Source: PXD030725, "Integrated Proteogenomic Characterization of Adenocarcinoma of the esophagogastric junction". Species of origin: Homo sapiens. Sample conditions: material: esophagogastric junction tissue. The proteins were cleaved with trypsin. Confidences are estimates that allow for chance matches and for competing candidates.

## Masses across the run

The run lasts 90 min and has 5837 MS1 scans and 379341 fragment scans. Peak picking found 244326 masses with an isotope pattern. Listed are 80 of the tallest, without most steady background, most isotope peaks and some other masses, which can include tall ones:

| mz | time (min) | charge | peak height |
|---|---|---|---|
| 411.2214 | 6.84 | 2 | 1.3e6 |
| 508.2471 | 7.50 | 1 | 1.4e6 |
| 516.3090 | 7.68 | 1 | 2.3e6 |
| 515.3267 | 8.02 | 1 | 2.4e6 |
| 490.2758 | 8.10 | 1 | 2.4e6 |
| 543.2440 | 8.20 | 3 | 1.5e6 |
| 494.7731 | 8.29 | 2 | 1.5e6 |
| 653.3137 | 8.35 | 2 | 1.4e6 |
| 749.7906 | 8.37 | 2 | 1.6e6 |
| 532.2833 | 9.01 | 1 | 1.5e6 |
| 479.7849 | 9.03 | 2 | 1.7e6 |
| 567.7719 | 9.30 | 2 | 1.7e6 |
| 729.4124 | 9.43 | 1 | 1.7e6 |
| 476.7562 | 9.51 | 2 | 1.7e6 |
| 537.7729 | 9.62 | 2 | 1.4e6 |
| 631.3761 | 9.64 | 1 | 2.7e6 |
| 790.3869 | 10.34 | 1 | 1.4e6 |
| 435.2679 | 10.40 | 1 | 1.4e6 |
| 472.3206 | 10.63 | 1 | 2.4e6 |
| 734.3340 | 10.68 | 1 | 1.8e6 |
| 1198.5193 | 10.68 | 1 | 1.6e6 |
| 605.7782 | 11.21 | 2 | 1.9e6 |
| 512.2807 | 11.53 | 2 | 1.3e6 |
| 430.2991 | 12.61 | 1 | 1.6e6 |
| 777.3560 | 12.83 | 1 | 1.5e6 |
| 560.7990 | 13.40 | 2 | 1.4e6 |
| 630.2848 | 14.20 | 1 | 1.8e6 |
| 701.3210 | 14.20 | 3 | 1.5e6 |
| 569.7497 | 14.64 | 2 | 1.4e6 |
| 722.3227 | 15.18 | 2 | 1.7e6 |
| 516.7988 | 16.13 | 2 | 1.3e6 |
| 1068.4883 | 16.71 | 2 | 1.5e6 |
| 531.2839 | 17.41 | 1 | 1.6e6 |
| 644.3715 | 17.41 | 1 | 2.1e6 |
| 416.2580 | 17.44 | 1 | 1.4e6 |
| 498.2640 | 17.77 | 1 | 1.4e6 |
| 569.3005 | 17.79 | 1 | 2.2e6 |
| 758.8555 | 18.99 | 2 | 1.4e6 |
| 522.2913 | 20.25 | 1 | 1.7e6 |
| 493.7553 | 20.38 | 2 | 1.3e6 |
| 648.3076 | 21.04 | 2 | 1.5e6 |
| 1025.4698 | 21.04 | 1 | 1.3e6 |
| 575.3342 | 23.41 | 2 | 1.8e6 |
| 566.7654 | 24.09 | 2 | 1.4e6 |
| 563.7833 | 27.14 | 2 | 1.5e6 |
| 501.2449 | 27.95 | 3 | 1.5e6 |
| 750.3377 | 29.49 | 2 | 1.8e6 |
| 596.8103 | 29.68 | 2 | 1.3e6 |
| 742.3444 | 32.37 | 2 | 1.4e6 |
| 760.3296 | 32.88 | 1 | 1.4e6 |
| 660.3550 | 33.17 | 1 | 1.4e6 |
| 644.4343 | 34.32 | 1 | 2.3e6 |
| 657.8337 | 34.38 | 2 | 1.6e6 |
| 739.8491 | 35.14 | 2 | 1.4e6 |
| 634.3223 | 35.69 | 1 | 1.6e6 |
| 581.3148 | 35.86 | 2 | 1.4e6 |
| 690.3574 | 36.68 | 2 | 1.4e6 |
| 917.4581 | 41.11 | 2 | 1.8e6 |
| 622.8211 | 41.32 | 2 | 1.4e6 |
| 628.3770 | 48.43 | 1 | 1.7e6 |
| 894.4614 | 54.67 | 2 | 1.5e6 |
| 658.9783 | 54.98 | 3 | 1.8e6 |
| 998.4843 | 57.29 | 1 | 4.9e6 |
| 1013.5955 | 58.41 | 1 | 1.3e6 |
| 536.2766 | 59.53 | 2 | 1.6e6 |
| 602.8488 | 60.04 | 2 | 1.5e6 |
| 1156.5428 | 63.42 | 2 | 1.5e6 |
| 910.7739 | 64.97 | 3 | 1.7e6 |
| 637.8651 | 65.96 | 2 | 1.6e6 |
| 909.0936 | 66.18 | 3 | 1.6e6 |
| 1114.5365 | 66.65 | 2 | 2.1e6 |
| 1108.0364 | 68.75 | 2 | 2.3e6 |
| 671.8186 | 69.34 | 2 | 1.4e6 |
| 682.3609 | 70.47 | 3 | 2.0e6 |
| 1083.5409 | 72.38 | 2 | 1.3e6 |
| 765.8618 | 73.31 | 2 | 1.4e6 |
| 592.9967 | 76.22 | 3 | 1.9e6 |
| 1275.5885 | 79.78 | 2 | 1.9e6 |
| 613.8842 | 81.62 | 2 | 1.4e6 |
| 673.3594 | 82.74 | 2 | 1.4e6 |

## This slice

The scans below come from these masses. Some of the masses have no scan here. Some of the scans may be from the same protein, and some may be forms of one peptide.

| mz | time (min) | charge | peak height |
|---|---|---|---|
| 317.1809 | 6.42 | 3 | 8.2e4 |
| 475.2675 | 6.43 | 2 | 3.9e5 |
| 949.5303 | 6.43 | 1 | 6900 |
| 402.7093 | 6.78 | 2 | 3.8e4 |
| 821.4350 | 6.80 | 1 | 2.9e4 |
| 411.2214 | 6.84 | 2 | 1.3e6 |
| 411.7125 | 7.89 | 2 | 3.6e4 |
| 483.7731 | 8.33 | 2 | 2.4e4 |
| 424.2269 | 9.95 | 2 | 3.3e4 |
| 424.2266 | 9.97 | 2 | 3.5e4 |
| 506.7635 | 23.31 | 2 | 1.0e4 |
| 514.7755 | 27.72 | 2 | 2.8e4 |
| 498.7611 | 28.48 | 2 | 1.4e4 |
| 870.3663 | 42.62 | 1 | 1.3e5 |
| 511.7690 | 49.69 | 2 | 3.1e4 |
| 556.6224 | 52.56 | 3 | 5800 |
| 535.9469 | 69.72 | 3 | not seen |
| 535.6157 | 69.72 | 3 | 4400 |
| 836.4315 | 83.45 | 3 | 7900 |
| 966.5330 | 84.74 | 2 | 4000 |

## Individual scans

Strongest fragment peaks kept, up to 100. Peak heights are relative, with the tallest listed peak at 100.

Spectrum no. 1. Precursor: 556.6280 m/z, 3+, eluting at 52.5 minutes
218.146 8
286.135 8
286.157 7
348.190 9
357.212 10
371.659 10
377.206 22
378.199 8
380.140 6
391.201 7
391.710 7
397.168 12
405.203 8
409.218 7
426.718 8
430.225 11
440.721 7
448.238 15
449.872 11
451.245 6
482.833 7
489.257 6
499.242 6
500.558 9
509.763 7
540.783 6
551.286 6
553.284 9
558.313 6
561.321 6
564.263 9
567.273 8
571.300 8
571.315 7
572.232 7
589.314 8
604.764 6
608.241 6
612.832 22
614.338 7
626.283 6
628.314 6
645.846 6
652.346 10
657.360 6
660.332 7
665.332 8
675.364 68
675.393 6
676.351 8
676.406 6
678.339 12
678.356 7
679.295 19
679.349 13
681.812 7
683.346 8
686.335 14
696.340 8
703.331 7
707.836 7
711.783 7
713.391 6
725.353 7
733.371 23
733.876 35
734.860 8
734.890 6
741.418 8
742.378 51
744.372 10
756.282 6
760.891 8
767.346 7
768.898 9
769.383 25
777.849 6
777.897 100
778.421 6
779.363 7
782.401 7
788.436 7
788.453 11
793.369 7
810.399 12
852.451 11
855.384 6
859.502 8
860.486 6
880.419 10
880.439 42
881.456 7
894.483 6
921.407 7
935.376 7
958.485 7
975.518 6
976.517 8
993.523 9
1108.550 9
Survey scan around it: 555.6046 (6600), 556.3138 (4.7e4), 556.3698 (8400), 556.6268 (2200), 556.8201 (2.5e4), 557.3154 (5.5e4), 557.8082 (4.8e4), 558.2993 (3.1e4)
Best candidate: LAQMHLDALNLATEK
Est. probability: 0.99
Source protein: Transmembrane protein 161B (TMEM161B, Q8NDZ6)
Identified fragments:
377.206 → y3
448.238 → y4
561.321 → y5
675.364 → y6
788.453 → y7
859.502 → y8
612.832 → y11^2
678.356 → y12^2
742.378 → y13^2
777.897 → y14^2
405.203 → b7^2
880.439 → b8
440.721 → b8^2
993.523 → b9
430.225 → y4-H2O
657.360 → y6-H2O
733.371 → y13-H2O^2
733.876 → y13-NH3^2
768.898 → y14-H2O^2
769.383 → y14-NH3^2
564.263 → b5-NH3
676.351 → b6-H2O
975.518 → b9-H2O
397.168 → internal QMH

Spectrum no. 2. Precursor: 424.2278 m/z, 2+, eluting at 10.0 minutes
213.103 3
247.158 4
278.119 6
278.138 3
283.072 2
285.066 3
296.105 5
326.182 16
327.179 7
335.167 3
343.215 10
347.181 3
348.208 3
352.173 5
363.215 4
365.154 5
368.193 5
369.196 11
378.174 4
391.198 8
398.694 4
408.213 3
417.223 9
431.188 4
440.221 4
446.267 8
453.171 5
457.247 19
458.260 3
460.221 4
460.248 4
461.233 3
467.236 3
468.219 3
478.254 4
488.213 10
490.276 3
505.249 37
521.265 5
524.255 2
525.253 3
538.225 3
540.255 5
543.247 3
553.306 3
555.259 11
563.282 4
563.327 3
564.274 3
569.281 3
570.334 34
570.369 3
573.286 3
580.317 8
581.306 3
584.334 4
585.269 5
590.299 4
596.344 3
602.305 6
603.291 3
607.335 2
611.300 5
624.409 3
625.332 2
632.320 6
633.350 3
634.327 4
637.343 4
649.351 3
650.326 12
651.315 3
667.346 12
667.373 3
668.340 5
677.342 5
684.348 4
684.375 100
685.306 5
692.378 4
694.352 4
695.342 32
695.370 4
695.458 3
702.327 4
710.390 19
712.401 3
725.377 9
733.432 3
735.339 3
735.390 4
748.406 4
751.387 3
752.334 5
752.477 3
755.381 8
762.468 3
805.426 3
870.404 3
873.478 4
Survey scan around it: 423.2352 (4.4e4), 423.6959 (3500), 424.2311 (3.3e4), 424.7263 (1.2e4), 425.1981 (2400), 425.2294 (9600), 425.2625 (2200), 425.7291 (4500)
Best candidate: [+26.0157]-HNLNPAR
Est. probability: 0.85
Source protein: Pepsin A-3 (PGA3, P0DJD8) (or a close relative)
Identified fragments:
343.215 → y3
457.247 → y4
570.334 → y5
684.375 → y6
505.249 → b4
602.305 → b5
326.182 → y3-NH3
440.221 → y4-NH3
553.306 → y5-NH3
667.346 → y6-NH3
585.269 → b5-NH3
363.215 → a3

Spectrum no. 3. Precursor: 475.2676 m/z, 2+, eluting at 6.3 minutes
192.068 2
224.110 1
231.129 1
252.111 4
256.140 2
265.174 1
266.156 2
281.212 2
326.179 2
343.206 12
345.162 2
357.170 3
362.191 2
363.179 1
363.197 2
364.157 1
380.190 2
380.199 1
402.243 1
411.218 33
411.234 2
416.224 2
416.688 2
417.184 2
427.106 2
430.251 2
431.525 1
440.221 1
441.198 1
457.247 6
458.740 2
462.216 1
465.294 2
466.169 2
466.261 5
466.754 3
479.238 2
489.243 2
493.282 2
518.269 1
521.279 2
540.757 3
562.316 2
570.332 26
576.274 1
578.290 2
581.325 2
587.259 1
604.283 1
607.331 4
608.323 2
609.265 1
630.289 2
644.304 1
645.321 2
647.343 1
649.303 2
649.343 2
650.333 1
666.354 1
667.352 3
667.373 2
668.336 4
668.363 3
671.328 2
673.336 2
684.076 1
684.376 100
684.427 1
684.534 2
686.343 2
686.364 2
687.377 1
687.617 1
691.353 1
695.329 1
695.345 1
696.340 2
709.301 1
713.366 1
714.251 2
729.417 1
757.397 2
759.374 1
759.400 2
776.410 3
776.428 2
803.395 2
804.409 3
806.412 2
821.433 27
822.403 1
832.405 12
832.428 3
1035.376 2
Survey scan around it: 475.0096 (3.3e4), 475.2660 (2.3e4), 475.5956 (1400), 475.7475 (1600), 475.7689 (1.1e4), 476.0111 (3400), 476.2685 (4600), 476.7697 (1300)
Relative to scan 2, the neutral mass is about 102.08 Da heavier. Recurring here: scan 2's y3, y4, y5 and y6. Moved by the same mass: that scan's b4 to 607.331 (b5 here).
Best candidate: KHNLNPAR
Est. probability: 0.99
Source protein: Pepsin A-3 (PGA3, P0DJD8) (or a close relative)
Identified fragments:
343.206 → y3
457.247 → y4
570.332 → y5
684.376 → y6
821.433 → y7
411.218 → y7^2
266.156 → b2
380.199 → b3
493.282 → b4
607.331 → b5
326.179 → y3-NH3
440.221 → y4-NH3
667.352 → y6-NH3
804.409 → y7-NH3
362.191 → b3-H2O
363.179 → b3-NH3
686.364 → b6-H2O
757.397 → b7-H2O
466.261 → precursor-H2O^2
466.754 → precursor-NH3^2

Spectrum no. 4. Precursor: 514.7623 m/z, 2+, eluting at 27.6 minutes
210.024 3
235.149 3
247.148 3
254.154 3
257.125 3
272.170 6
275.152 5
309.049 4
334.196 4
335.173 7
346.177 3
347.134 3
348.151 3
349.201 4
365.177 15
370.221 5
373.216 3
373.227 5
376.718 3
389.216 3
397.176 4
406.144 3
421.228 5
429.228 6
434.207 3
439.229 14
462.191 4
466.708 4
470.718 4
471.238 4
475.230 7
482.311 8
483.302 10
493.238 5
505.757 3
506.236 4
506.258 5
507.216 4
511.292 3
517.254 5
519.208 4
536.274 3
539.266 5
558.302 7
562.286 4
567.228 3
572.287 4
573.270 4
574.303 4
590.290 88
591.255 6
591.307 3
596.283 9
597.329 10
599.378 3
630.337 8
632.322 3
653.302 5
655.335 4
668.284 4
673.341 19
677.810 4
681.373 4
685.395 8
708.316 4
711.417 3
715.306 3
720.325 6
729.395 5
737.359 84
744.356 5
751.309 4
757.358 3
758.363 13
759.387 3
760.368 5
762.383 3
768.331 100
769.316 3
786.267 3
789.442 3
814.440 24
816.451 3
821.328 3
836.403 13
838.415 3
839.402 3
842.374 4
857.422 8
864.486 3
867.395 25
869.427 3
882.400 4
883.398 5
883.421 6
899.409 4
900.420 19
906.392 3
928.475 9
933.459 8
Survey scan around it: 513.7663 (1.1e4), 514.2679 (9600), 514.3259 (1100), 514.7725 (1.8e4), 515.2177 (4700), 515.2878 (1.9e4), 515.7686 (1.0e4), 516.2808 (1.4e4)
Best candidate: KYFPQW[+31.9898]K
Est. probability: 0.90
Source protein: Pepsin A-3 (PGA3, P0DJD8)
Identified fragments:
365.177 → y2
493.238 → y3
590.290 → y4
737.359 → y5
900.420 → y6
439.229 → b3
882.400 → b6
348.151 → y2-NH3
475.230 → y3-H2O
573.270 → y4-NH3
720.325 → y5-NH3
883.398 → y6-NH3
505.757 → precursor-H2O^2
591.255 → internal FPQW[+31.9898]

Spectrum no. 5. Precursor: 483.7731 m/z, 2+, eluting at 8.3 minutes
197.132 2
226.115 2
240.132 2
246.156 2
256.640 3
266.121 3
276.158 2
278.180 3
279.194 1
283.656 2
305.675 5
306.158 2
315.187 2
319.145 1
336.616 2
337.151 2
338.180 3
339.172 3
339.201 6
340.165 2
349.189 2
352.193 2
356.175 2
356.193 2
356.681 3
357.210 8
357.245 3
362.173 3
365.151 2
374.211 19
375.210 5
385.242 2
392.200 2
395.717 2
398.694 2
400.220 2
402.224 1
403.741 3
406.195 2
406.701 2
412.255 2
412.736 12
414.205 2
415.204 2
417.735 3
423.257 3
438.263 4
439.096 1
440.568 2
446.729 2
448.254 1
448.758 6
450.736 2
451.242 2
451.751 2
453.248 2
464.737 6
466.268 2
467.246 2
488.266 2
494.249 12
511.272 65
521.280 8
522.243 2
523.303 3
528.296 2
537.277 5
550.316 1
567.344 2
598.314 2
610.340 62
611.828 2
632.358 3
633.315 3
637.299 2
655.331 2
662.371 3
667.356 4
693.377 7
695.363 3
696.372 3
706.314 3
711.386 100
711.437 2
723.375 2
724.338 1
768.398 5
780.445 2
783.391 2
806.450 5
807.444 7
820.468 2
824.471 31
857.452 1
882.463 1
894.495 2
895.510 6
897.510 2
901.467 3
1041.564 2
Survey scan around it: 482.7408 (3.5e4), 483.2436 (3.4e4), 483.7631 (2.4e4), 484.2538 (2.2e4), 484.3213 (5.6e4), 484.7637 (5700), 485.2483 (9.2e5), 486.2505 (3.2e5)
Best candidate: AALTVHQAR
Est. probability: 0.99
Source protein: RUS family member 1 (RUSF1, Q96GQ5)
Identified fragments:
246.156 → y2
374.211 → y3
511.272 → y4
610.340 → y5
305.675 → y5^2
711.386 → y6
356.193 → y6^2
824.471 → y7
412.736 → y7^2
895.510 → y8
448.254 → y8^2
357.210 → b4
494.249 → y4-NH3
693.377 → y6-H2O
806.450 → y7-H2O
807.444 → y7-NH3
403.741 → y7-H2O^2
339.201 → b4-H2O
438.263 → b5-H2O
352.193 → b7-H2O^2
266.121 → internal HQ
338.180 → internal TVH
385.242 → internal ALTV

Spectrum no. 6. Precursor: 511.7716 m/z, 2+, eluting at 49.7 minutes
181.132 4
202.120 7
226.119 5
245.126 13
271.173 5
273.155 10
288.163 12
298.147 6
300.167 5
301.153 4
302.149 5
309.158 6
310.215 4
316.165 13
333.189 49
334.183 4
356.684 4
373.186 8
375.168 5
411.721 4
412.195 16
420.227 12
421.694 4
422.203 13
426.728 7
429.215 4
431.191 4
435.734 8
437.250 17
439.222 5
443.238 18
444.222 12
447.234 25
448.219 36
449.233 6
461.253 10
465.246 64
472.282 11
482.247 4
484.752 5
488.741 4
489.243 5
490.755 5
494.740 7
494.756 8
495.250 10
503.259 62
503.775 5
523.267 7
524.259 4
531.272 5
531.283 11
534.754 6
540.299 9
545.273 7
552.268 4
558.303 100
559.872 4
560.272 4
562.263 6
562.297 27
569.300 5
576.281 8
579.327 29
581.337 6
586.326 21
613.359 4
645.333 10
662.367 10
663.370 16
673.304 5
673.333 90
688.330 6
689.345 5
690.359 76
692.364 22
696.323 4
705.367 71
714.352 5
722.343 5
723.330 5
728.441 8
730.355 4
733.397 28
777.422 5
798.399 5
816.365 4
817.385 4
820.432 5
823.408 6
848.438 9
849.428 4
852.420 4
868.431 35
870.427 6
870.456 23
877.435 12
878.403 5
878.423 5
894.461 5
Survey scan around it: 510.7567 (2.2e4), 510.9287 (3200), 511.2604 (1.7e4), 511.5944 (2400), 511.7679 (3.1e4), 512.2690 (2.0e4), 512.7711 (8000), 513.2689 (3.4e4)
Best candidate: [+26.0157]-KYFPQWK
Est. probability: 0.90
Source protein: Pepsin A-3 (PGA3, P0DJD8)
Identified fragments:
333.189 → y2
461.253 → y3
558.303 → y4
705.367 → y5
868.431 → y6
465.246 → b3
562.297 → b4
690.359 → b5
316.165 → y2-NH3
443.238 → y3-H2O
444.222 → y3-NH3
688.330 → y5-NH3
300.167 → b2-H2O
301.153 → b2-NH3
447.234 → b3-H2O
448.219 → b3-NH3
545.273 → b4-NH3
673.333 → b5-NH3
437.250 → a3
662.367 → a5
503.259 → precursor-NH3^2
226.119 → internal PQ
245.126 → internal FP
373.186 → internal FPQ
412.195 → internal PQW

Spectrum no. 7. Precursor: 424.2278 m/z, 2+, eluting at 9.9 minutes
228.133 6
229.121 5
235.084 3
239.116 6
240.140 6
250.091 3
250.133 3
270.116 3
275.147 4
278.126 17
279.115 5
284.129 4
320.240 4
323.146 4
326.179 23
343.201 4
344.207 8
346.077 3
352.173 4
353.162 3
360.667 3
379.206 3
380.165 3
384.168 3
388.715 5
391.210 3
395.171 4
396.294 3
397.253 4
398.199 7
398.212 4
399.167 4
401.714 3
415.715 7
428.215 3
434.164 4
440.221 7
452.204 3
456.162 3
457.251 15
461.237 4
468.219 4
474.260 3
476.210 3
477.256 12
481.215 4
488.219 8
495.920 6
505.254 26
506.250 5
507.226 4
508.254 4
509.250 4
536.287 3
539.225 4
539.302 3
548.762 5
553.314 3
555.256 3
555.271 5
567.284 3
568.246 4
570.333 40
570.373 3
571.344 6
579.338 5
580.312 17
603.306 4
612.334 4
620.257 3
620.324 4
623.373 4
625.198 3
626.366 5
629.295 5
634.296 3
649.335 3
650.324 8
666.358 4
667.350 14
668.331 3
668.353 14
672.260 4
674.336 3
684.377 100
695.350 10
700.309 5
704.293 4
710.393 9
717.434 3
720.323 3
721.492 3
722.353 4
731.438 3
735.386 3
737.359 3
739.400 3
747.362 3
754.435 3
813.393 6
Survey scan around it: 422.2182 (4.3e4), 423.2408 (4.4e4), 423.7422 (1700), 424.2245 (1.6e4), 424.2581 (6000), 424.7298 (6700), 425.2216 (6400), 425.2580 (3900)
The same precursor as scan 2 and at about the same time. Shared peaks include that scan's b4, y4, y5 and y6.
Best candidate: [+26.0157]-HNLNPAR
Est. probability: 0.80
Source protein: Pepsin A-3 (PGA3, P0DJD8) (or a close relative), if the peptide is right
Identified fragments:
457.251 → y4
570.333 → y5
684.377 → y6
278.126 → b2
391.210 → b3
505.254 → b4
326.179 → y3-NH3
440.221 → y4-NH3
553.314 → y5-NH3
667.350 → y6-NH3
488.219 → b4-NH3
250.133 → a2
477.256 → a4
415.715 → precursor-NH3^2
228.133 → internal NL

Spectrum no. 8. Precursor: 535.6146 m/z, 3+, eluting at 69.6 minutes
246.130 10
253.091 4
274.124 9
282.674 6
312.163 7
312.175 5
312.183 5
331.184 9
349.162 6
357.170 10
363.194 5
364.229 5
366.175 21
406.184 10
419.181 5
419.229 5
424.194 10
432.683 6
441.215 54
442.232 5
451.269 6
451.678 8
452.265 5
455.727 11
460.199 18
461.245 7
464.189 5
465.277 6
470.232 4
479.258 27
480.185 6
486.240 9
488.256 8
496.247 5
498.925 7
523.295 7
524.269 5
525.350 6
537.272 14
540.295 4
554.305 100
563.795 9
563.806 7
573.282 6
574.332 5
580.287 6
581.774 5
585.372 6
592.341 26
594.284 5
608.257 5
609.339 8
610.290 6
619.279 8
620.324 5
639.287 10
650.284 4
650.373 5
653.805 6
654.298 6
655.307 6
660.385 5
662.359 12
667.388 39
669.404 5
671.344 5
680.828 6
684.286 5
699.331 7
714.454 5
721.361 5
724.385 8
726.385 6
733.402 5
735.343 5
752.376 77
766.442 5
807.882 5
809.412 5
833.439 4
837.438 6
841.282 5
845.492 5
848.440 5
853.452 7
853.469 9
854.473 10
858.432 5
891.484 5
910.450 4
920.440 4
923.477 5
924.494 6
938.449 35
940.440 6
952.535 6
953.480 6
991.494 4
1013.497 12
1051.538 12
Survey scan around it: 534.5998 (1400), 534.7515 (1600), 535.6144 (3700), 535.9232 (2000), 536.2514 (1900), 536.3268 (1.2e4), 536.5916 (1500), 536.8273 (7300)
Best candidate: LDHLLC[+57.0215]WLLEHR
Est. probability: 0.99
Source protein: Decapping and exoribonuclease protein (DXO, O77932)
Identified fragments:
312.175 → y2
441.215 → y3
554.305 → y4
667.388 → y5
853.469 → y6
1013.497 → y7
563.795 → y8^2
366.175 → b3
479.258 → b4
592.341 → b5
752.376 → b6
938.449 → b7
1051.538 → b8
424.194 → y3-NH3
537.272 → y4-NH3
461.245 → b4-H2O
574.332 → b5-H2O
920.440 → b7-H2O
451.269 → a4
724.385 → a6
253.091 → internal DH
460.199 → internal LC[+57.0215]W
573.282 → internal LLC[+57.0215]W
854.473 → y6 13C

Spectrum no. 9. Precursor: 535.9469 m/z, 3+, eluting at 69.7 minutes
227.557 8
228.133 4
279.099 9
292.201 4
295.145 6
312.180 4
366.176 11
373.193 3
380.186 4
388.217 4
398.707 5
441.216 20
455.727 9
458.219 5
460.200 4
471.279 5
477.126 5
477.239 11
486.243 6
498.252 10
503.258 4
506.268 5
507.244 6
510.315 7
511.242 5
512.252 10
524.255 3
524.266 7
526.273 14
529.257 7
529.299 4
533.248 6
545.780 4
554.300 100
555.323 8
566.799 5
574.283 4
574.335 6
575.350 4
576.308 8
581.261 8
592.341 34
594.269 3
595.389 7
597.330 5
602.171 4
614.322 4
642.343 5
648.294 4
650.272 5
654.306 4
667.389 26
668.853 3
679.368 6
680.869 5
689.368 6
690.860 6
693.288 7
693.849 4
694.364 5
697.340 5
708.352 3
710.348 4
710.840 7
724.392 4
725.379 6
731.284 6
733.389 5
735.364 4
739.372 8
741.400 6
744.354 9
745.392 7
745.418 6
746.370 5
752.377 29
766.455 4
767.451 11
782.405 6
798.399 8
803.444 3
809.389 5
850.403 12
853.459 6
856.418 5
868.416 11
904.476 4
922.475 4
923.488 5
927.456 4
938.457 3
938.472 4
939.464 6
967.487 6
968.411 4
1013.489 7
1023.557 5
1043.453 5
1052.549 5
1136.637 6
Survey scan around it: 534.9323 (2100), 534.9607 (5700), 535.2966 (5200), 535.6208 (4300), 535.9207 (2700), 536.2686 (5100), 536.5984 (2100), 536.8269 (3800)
Best candidate: LDHLLC[+57.0215]WLLEHR at M+1
Est. probability: 0.99
Source protein: Decapping and exoribonuclease protein (DXO, O77932)
Identified fragments:
312.180 → y2
441.216 → y3
554.300 → y4
667.389 → y5
853.459 → y6
1013.489 → y7
507.244 → y7^2
746.370 → y11^2
366.176 → b3
592.341 → b5
752.377 → b6
938.457 → b7
526.273 → b8^2
295.145 → y2-NH3
498.252 → y7-H2O^2
574.335 → b5-H2O
460.200 → internal LC[+57.0215]W
939.464 → b7 13C

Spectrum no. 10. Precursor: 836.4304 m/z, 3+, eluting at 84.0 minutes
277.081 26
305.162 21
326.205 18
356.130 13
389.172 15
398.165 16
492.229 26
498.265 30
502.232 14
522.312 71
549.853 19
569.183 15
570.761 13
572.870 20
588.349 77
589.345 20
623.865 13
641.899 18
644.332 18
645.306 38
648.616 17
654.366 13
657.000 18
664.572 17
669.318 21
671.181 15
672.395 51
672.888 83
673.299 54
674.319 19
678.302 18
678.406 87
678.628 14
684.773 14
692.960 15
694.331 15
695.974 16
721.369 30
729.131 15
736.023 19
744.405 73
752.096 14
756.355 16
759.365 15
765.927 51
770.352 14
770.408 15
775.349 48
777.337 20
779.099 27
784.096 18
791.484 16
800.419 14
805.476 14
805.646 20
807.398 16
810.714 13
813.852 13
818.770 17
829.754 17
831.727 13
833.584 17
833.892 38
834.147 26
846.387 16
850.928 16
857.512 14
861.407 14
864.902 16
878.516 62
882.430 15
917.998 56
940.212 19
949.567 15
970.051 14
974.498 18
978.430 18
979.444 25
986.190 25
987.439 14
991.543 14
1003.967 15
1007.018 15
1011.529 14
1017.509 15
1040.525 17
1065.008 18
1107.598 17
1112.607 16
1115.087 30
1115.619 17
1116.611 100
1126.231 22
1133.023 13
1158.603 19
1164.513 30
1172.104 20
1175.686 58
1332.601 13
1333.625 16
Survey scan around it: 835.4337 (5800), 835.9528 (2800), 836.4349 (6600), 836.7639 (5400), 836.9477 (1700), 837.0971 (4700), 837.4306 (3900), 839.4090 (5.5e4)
Best candidate: M[+15.9949]EPLWTGFWPAPSLSLGVPLHR
Est. probability: 0.90
Source protein: RUS family member 1 (RUSF1, Q96GQ5)
Identified fragments:
522.312 → y4
678.406 → y6
791.484 → y7
878.516 → y8
1175.686 → y11
588.349 → y11^2
623.865 → y12^2
672.395 → y13^2
917.998 → y17^2
744.405 → y20^3
277.081 → b2
673.299 → b5
978.430 → b8
1164.513 → b9
1332.601 → b11
1107.598 → y20-NH3^2
1172.104 → y21-NH3^2
356.130 → b3-H2O
645.306 → a5

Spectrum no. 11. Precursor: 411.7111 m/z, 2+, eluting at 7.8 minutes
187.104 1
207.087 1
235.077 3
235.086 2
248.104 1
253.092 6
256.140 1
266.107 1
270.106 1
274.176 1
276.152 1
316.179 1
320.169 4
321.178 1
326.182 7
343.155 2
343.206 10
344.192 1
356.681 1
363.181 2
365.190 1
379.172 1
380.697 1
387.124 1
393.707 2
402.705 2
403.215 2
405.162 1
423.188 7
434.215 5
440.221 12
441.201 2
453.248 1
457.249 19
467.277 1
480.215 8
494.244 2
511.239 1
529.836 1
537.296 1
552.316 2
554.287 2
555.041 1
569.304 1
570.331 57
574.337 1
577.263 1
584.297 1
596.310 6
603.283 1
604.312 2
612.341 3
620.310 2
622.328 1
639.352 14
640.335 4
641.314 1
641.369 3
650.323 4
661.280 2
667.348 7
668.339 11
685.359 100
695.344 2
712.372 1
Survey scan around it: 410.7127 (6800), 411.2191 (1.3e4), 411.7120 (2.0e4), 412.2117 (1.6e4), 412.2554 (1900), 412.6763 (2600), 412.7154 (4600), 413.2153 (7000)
Relative to scan 2, this peptide measures about 25.03 Da lighter. The peaks in common include that scan's y3, y4 and y5. Moved by the same mass: that scan's b4 to 480.215, b5 to 577.263.
Best candidate: HN[+0.9840]LNPAR
Est. probability: 0.99
Source protein: Pepsin A-3 (PGA3, P0DJD8) (or a close relative)
Identified fragments:
343.206 → y3
457.249 → y4
570.331 → y5
685.359 → y6
253.092 → b2
480.215 → b4
577.263 → b5
326.182 → y3-NH3
440.221 → y4-NH3
668.339 → y6-NH3
235.077 → b2-H2O
402.705 → precursor-H2O^2

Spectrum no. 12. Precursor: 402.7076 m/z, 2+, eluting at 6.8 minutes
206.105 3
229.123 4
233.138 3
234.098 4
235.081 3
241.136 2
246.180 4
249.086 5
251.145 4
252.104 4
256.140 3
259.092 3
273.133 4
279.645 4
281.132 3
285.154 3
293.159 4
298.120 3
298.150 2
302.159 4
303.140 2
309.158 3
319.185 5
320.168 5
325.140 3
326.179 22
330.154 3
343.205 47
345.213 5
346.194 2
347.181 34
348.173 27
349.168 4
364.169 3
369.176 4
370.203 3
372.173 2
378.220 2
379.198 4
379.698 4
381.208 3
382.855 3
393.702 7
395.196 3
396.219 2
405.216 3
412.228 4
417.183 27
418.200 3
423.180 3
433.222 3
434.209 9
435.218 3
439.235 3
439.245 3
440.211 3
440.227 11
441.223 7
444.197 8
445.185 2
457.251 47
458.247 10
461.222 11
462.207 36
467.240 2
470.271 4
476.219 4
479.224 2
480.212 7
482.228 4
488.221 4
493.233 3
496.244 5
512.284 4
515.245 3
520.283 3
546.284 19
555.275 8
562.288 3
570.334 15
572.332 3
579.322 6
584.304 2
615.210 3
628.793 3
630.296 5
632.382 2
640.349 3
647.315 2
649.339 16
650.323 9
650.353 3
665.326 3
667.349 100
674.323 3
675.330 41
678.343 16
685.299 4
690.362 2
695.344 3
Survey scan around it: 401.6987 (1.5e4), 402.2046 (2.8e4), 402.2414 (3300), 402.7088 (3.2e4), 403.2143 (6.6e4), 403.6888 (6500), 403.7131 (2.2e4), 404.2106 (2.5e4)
Relative to scan 11, the neutral mass is about 18.01 Da lighter. The peaks in common include scan 11's y3, y4 and y5. Moved by the same mass: that scan's b2 to 235.081, b4 to 462.207, y6 to 667.349.
Best candidate: HN[-17.0265]LNPAR
Est. probability: 0.75
Source protein: Pepsin A-3 (PGA3, P0DJD8) (or a close relative), if the peptide is right
Identified fragments:
343.205 → y3
457.251 → y4
570.334 → y5
667.349 → y6
235.081 → b2
462.207 → b4
630.296 → b6
326.179 → y3-NH3
440.227 → y4-NH3
650.323 → y6-NH3
330.154 → b3-H2O
444.197 → b4-H2O
445.185 → b4-NH3
320.168 → a3
434.209 → a4
393.702 → precursor-H2O^2
396.219 → internal LNPA

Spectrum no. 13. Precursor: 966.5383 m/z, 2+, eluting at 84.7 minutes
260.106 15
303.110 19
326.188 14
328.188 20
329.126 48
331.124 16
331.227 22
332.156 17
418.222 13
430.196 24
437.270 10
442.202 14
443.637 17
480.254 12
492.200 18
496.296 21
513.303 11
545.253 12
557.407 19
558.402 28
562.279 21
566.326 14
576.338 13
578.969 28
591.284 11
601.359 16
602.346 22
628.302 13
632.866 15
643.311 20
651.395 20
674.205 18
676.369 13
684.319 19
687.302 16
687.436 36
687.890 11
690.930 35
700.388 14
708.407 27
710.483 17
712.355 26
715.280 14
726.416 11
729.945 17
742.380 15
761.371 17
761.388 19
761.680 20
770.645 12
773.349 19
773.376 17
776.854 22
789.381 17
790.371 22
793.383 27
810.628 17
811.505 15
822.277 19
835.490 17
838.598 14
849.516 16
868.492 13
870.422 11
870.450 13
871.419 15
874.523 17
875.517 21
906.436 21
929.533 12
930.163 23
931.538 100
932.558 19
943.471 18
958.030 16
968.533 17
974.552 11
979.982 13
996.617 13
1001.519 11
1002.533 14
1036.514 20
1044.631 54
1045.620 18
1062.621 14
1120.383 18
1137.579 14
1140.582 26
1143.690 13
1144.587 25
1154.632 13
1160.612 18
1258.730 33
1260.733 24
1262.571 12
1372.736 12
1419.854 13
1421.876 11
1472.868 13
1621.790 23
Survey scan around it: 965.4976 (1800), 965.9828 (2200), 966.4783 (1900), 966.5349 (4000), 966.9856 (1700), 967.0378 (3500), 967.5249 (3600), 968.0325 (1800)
Best candidate: MQSLTLDVLGTSELLLAK
Est. probability: 0.99
Source protein: Arf-GAP with SH3 domain, ANK repeat and PH domain-containing protein 2 (ASAP2, O43150)
Identified fragments:
331.227 → y3
557.407 → y5
874.523 → y8
931.538 → y9
1044.631 → y10
1143.690 → y11
1258.730 → y12
1472.868 → y14
260.106 → b2
789.381 → b7
1001.519 → b9
329.126 → b3-H2O
870.450 → b8-H2O
871.419 → b8-NH3
761.388 → a7
958.030 → precursor-NH3^2
328.188 → internal LDV

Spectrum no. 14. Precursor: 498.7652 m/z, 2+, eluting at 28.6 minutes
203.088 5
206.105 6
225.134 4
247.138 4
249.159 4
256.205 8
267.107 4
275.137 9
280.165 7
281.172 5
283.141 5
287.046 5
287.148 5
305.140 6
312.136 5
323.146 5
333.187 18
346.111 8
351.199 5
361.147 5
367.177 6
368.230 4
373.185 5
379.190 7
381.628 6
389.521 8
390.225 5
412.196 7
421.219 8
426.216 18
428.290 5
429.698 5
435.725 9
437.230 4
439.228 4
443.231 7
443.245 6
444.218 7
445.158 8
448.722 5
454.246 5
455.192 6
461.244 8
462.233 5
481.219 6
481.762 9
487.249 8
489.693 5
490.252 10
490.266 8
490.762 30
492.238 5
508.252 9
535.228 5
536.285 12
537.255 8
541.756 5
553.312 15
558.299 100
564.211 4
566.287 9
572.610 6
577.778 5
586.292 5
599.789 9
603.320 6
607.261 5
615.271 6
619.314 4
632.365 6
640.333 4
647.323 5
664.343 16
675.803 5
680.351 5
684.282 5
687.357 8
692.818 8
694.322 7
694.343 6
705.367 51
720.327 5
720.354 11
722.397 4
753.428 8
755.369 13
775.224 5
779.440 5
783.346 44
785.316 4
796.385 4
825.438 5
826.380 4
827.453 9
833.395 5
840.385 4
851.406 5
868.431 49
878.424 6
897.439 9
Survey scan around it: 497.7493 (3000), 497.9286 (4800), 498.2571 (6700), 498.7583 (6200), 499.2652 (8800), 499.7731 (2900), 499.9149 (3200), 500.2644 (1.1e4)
Compared with scan 6, the neutral mass is about 26.01 Da lighter. The peaks in common include that scan's y2, y3, y4, y5 and y6. Shifted by that mass: that scan's b3 to 439.228, b4 to 536.285, b5 to 664.343.
Best candidate: KYFPQWK
Est. probability: 0.99
Source protein: Pepsin A-3 (PGA3, P0DJD8)
Identified fragments:
333.187 → y2
461.244 → y3
558.299 → y4
705.367 → y5
868.431 → y6
439.228 → b3
536.285 → b4
664.343 → b5
444.218 → y3-NH3
851.406 → y6-NH3
426.216 → y6-NH3^2
275.137 → b2-NH3
421.219 → b3-H2O
647.323 → b5-NH3
833.395 → b6-NH3
490.252 → precursor-NH3^2
373.185 → internal FPQ
412.196 → internal PQW

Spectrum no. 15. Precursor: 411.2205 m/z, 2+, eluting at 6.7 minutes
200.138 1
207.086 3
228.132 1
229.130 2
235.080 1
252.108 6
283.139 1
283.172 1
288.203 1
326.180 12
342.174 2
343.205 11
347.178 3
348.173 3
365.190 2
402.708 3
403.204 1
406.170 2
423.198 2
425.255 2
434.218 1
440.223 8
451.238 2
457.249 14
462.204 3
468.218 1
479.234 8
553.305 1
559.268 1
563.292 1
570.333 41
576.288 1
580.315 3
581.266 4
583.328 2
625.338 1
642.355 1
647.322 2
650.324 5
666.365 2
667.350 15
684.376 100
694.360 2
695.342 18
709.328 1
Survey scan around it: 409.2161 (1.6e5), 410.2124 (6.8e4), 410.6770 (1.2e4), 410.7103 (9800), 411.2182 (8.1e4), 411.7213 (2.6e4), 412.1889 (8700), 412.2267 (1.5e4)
Relative to scan 11, the neutral mass is about 0.98 Da lighter. Shared peaks include scan 11's y3, y4 and y5. Moved by the same mass: scan 11's b2 to 252.108, b4 to 479.234, b5 to 576.288, y6 to 684.376.
Best candidate: HNLNPAR
Est. probability: 0.99
Source protein: Pepsin A-3 (PGA3, P0DJD8) (or a close relative)
Identified fragments:
343.205 → y3
457.249 → y4
229.130 → y4^2
570.333 → y5
684.376 → y6
252.108 → b2
365.190 → b3
479.234 → b4
576.288 → b5
647.322 → b6
326.180 → y3-NH3
440.223 → y4-NH3
553.305 → y5-NH3
667.350 → y6-NH3
235.080 → b2-NH3
347.178 → b3-H2O
462.204 → b4-NH3
451.238 → a4
402.708 → precursor-NH3^2
200.138 → internal NL-CO
228.132 → internal NL
283.139 → internal NPA
342.174 → internal NLN

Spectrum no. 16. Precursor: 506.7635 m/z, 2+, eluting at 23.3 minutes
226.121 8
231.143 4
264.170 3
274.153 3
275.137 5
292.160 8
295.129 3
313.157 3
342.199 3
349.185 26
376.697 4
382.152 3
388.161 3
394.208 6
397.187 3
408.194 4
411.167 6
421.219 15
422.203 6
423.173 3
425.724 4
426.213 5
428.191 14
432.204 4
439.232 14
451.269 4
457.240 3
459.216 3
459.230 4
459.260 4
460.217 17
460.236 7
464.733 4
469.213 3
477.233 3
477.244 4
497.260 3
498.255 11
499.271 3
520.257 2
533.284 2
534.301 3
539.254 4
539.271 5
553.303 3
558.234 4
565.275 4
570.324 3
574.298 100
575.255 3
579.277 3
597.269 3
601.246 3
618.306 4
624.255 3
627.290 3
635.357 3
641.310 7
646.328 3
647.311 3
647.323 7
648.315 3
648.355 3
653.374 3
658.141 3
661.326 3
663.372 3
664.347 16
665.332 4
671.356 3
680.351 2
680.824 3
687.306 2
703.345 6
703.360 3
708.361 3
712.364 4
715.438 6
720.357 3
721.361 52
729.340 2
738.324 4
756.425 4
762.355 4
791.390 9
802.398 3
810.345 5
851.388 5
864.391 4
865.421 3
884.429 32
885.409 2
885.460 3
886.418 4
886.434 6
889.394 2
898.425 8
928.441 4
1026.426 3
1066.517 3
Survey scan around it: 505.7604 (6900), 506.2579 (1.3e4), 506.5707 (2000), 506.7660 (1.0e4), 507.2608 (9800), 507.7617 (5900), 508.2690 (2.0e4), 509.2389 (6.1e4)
Relative to scan 14, the neutral mass is about 16.00 Da heavier. The peaks in common include that scan's b3 and b5. Shifted by that mass: that scan's y2 to 349.185, y3 to 477.244, y4 to 574.298, y5 to 721.361, y6 to 884.429.
Best candidate: KYFPQW[+15.9949]K
Est. probability: 0.70
Source protein: Pepsin A-3 (PGA3, P0DJD8), if the peptide is right
Identified fragments:
349.185 → y2
477.244 → y3
574.298 → y4
721.361 → y5
884.429 → y6
292.160 → b2
439.232 → b3
664.347 → b5
459.230 → y3-H2O
460.217 → y3-NH3
274.153 → b2-H2O
275.137 → b2-NH3
421.219 → b3-H2O
422.203 → b3-NH3
646.328 → b5-H2O
647.323 → b5-NH3
264.170 → a2
498.255 → precursor-NH3^2
428.191 → internal PQW[+15.9949]
575.255 → internal FPQW[+15.9949]

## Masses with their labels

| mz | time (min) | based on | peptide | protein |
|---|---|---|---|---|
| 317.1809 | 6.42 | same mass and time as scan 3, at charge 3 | KHNLNPAR | PGA3 (or a close relative) |
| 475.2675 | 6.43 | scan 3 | KHNLNPAR | PGA3 (or a close relative) |
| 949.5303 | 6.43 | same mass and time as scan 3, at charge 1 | KHNLNPAR | PGA3 (or a close relative) |
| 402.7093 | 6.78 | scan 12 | HN[-17.0265]LNPAR (uncertain) | PGA3 (or a close relative), if the peptide is right |
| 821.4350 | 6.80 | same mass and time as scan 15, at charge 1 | HNLNPAR | PGA3 (or a close relative) |
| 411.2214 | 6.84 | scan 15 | HNLNPAR | PGA3 (or a close relative) |
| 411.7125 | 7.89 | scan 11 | HN[+0.9840]LNPAR | PGA3 (or a close relative) |
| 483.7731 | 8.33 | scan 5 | AALTVHQAR | RUSF1 |
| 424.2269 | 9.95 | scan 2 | [+26.0157]-HNLNPAR | PGA3 (or a close relative) |
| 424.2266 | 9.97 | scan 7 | [+26.0157]-HNLNPAR (uncertain) | PGA3 (or a close relative), if the peptide is right |
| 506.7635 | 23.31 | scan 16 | KYFPQW[+15.9949]K (uncertain) | PGA3, if the peptide is right |
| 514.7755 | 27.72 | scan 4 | KYFPQW[+31.9898]K | PGA3 |
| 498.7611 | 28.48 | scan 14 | KYFPQWK | PGA3 |
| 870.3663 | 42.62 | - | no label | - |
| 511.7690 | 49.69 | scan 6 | [+26.0157]-KYFPQWK | PGA3 |
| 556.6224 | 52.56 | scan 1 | LAQMHLDALNLATEK | TMEM161B |
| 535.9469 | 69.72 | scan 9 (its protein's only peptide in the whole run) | LDHLLC[+57.0215]WLLEHR at M+1 | DXO (rests on one peptide) |
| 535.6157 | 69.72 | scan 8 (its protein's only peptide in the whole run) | LDHLLC[+57.0215]WLLEHR | DXO (rests on one peptide) |
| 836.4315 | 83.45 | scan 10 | M[+15.9949]EPLWTGFWPAPSLSLGVPLHR | RUSF1 |
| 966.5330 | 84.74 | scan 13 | MQSLTLDVLGTSELLLAK | ASAP2 |

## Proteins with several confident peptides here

- Scans 2, 3, 4, 6, 11, 14 and 15: 3 peptides of Pepsin A-3 (PGA3, P0DJD8). These scans cover residues 44-58 of its 388 residues. 2 of the peptides could also come from a close relative. Scans 7, 12 and 16 may belong here too.
- Scans 5 and 10: 2 peptides of RUS family member 1 (RUSF1, Q96GQ5). These scans cover residues 212-220 and 314-335 of its 468 residues.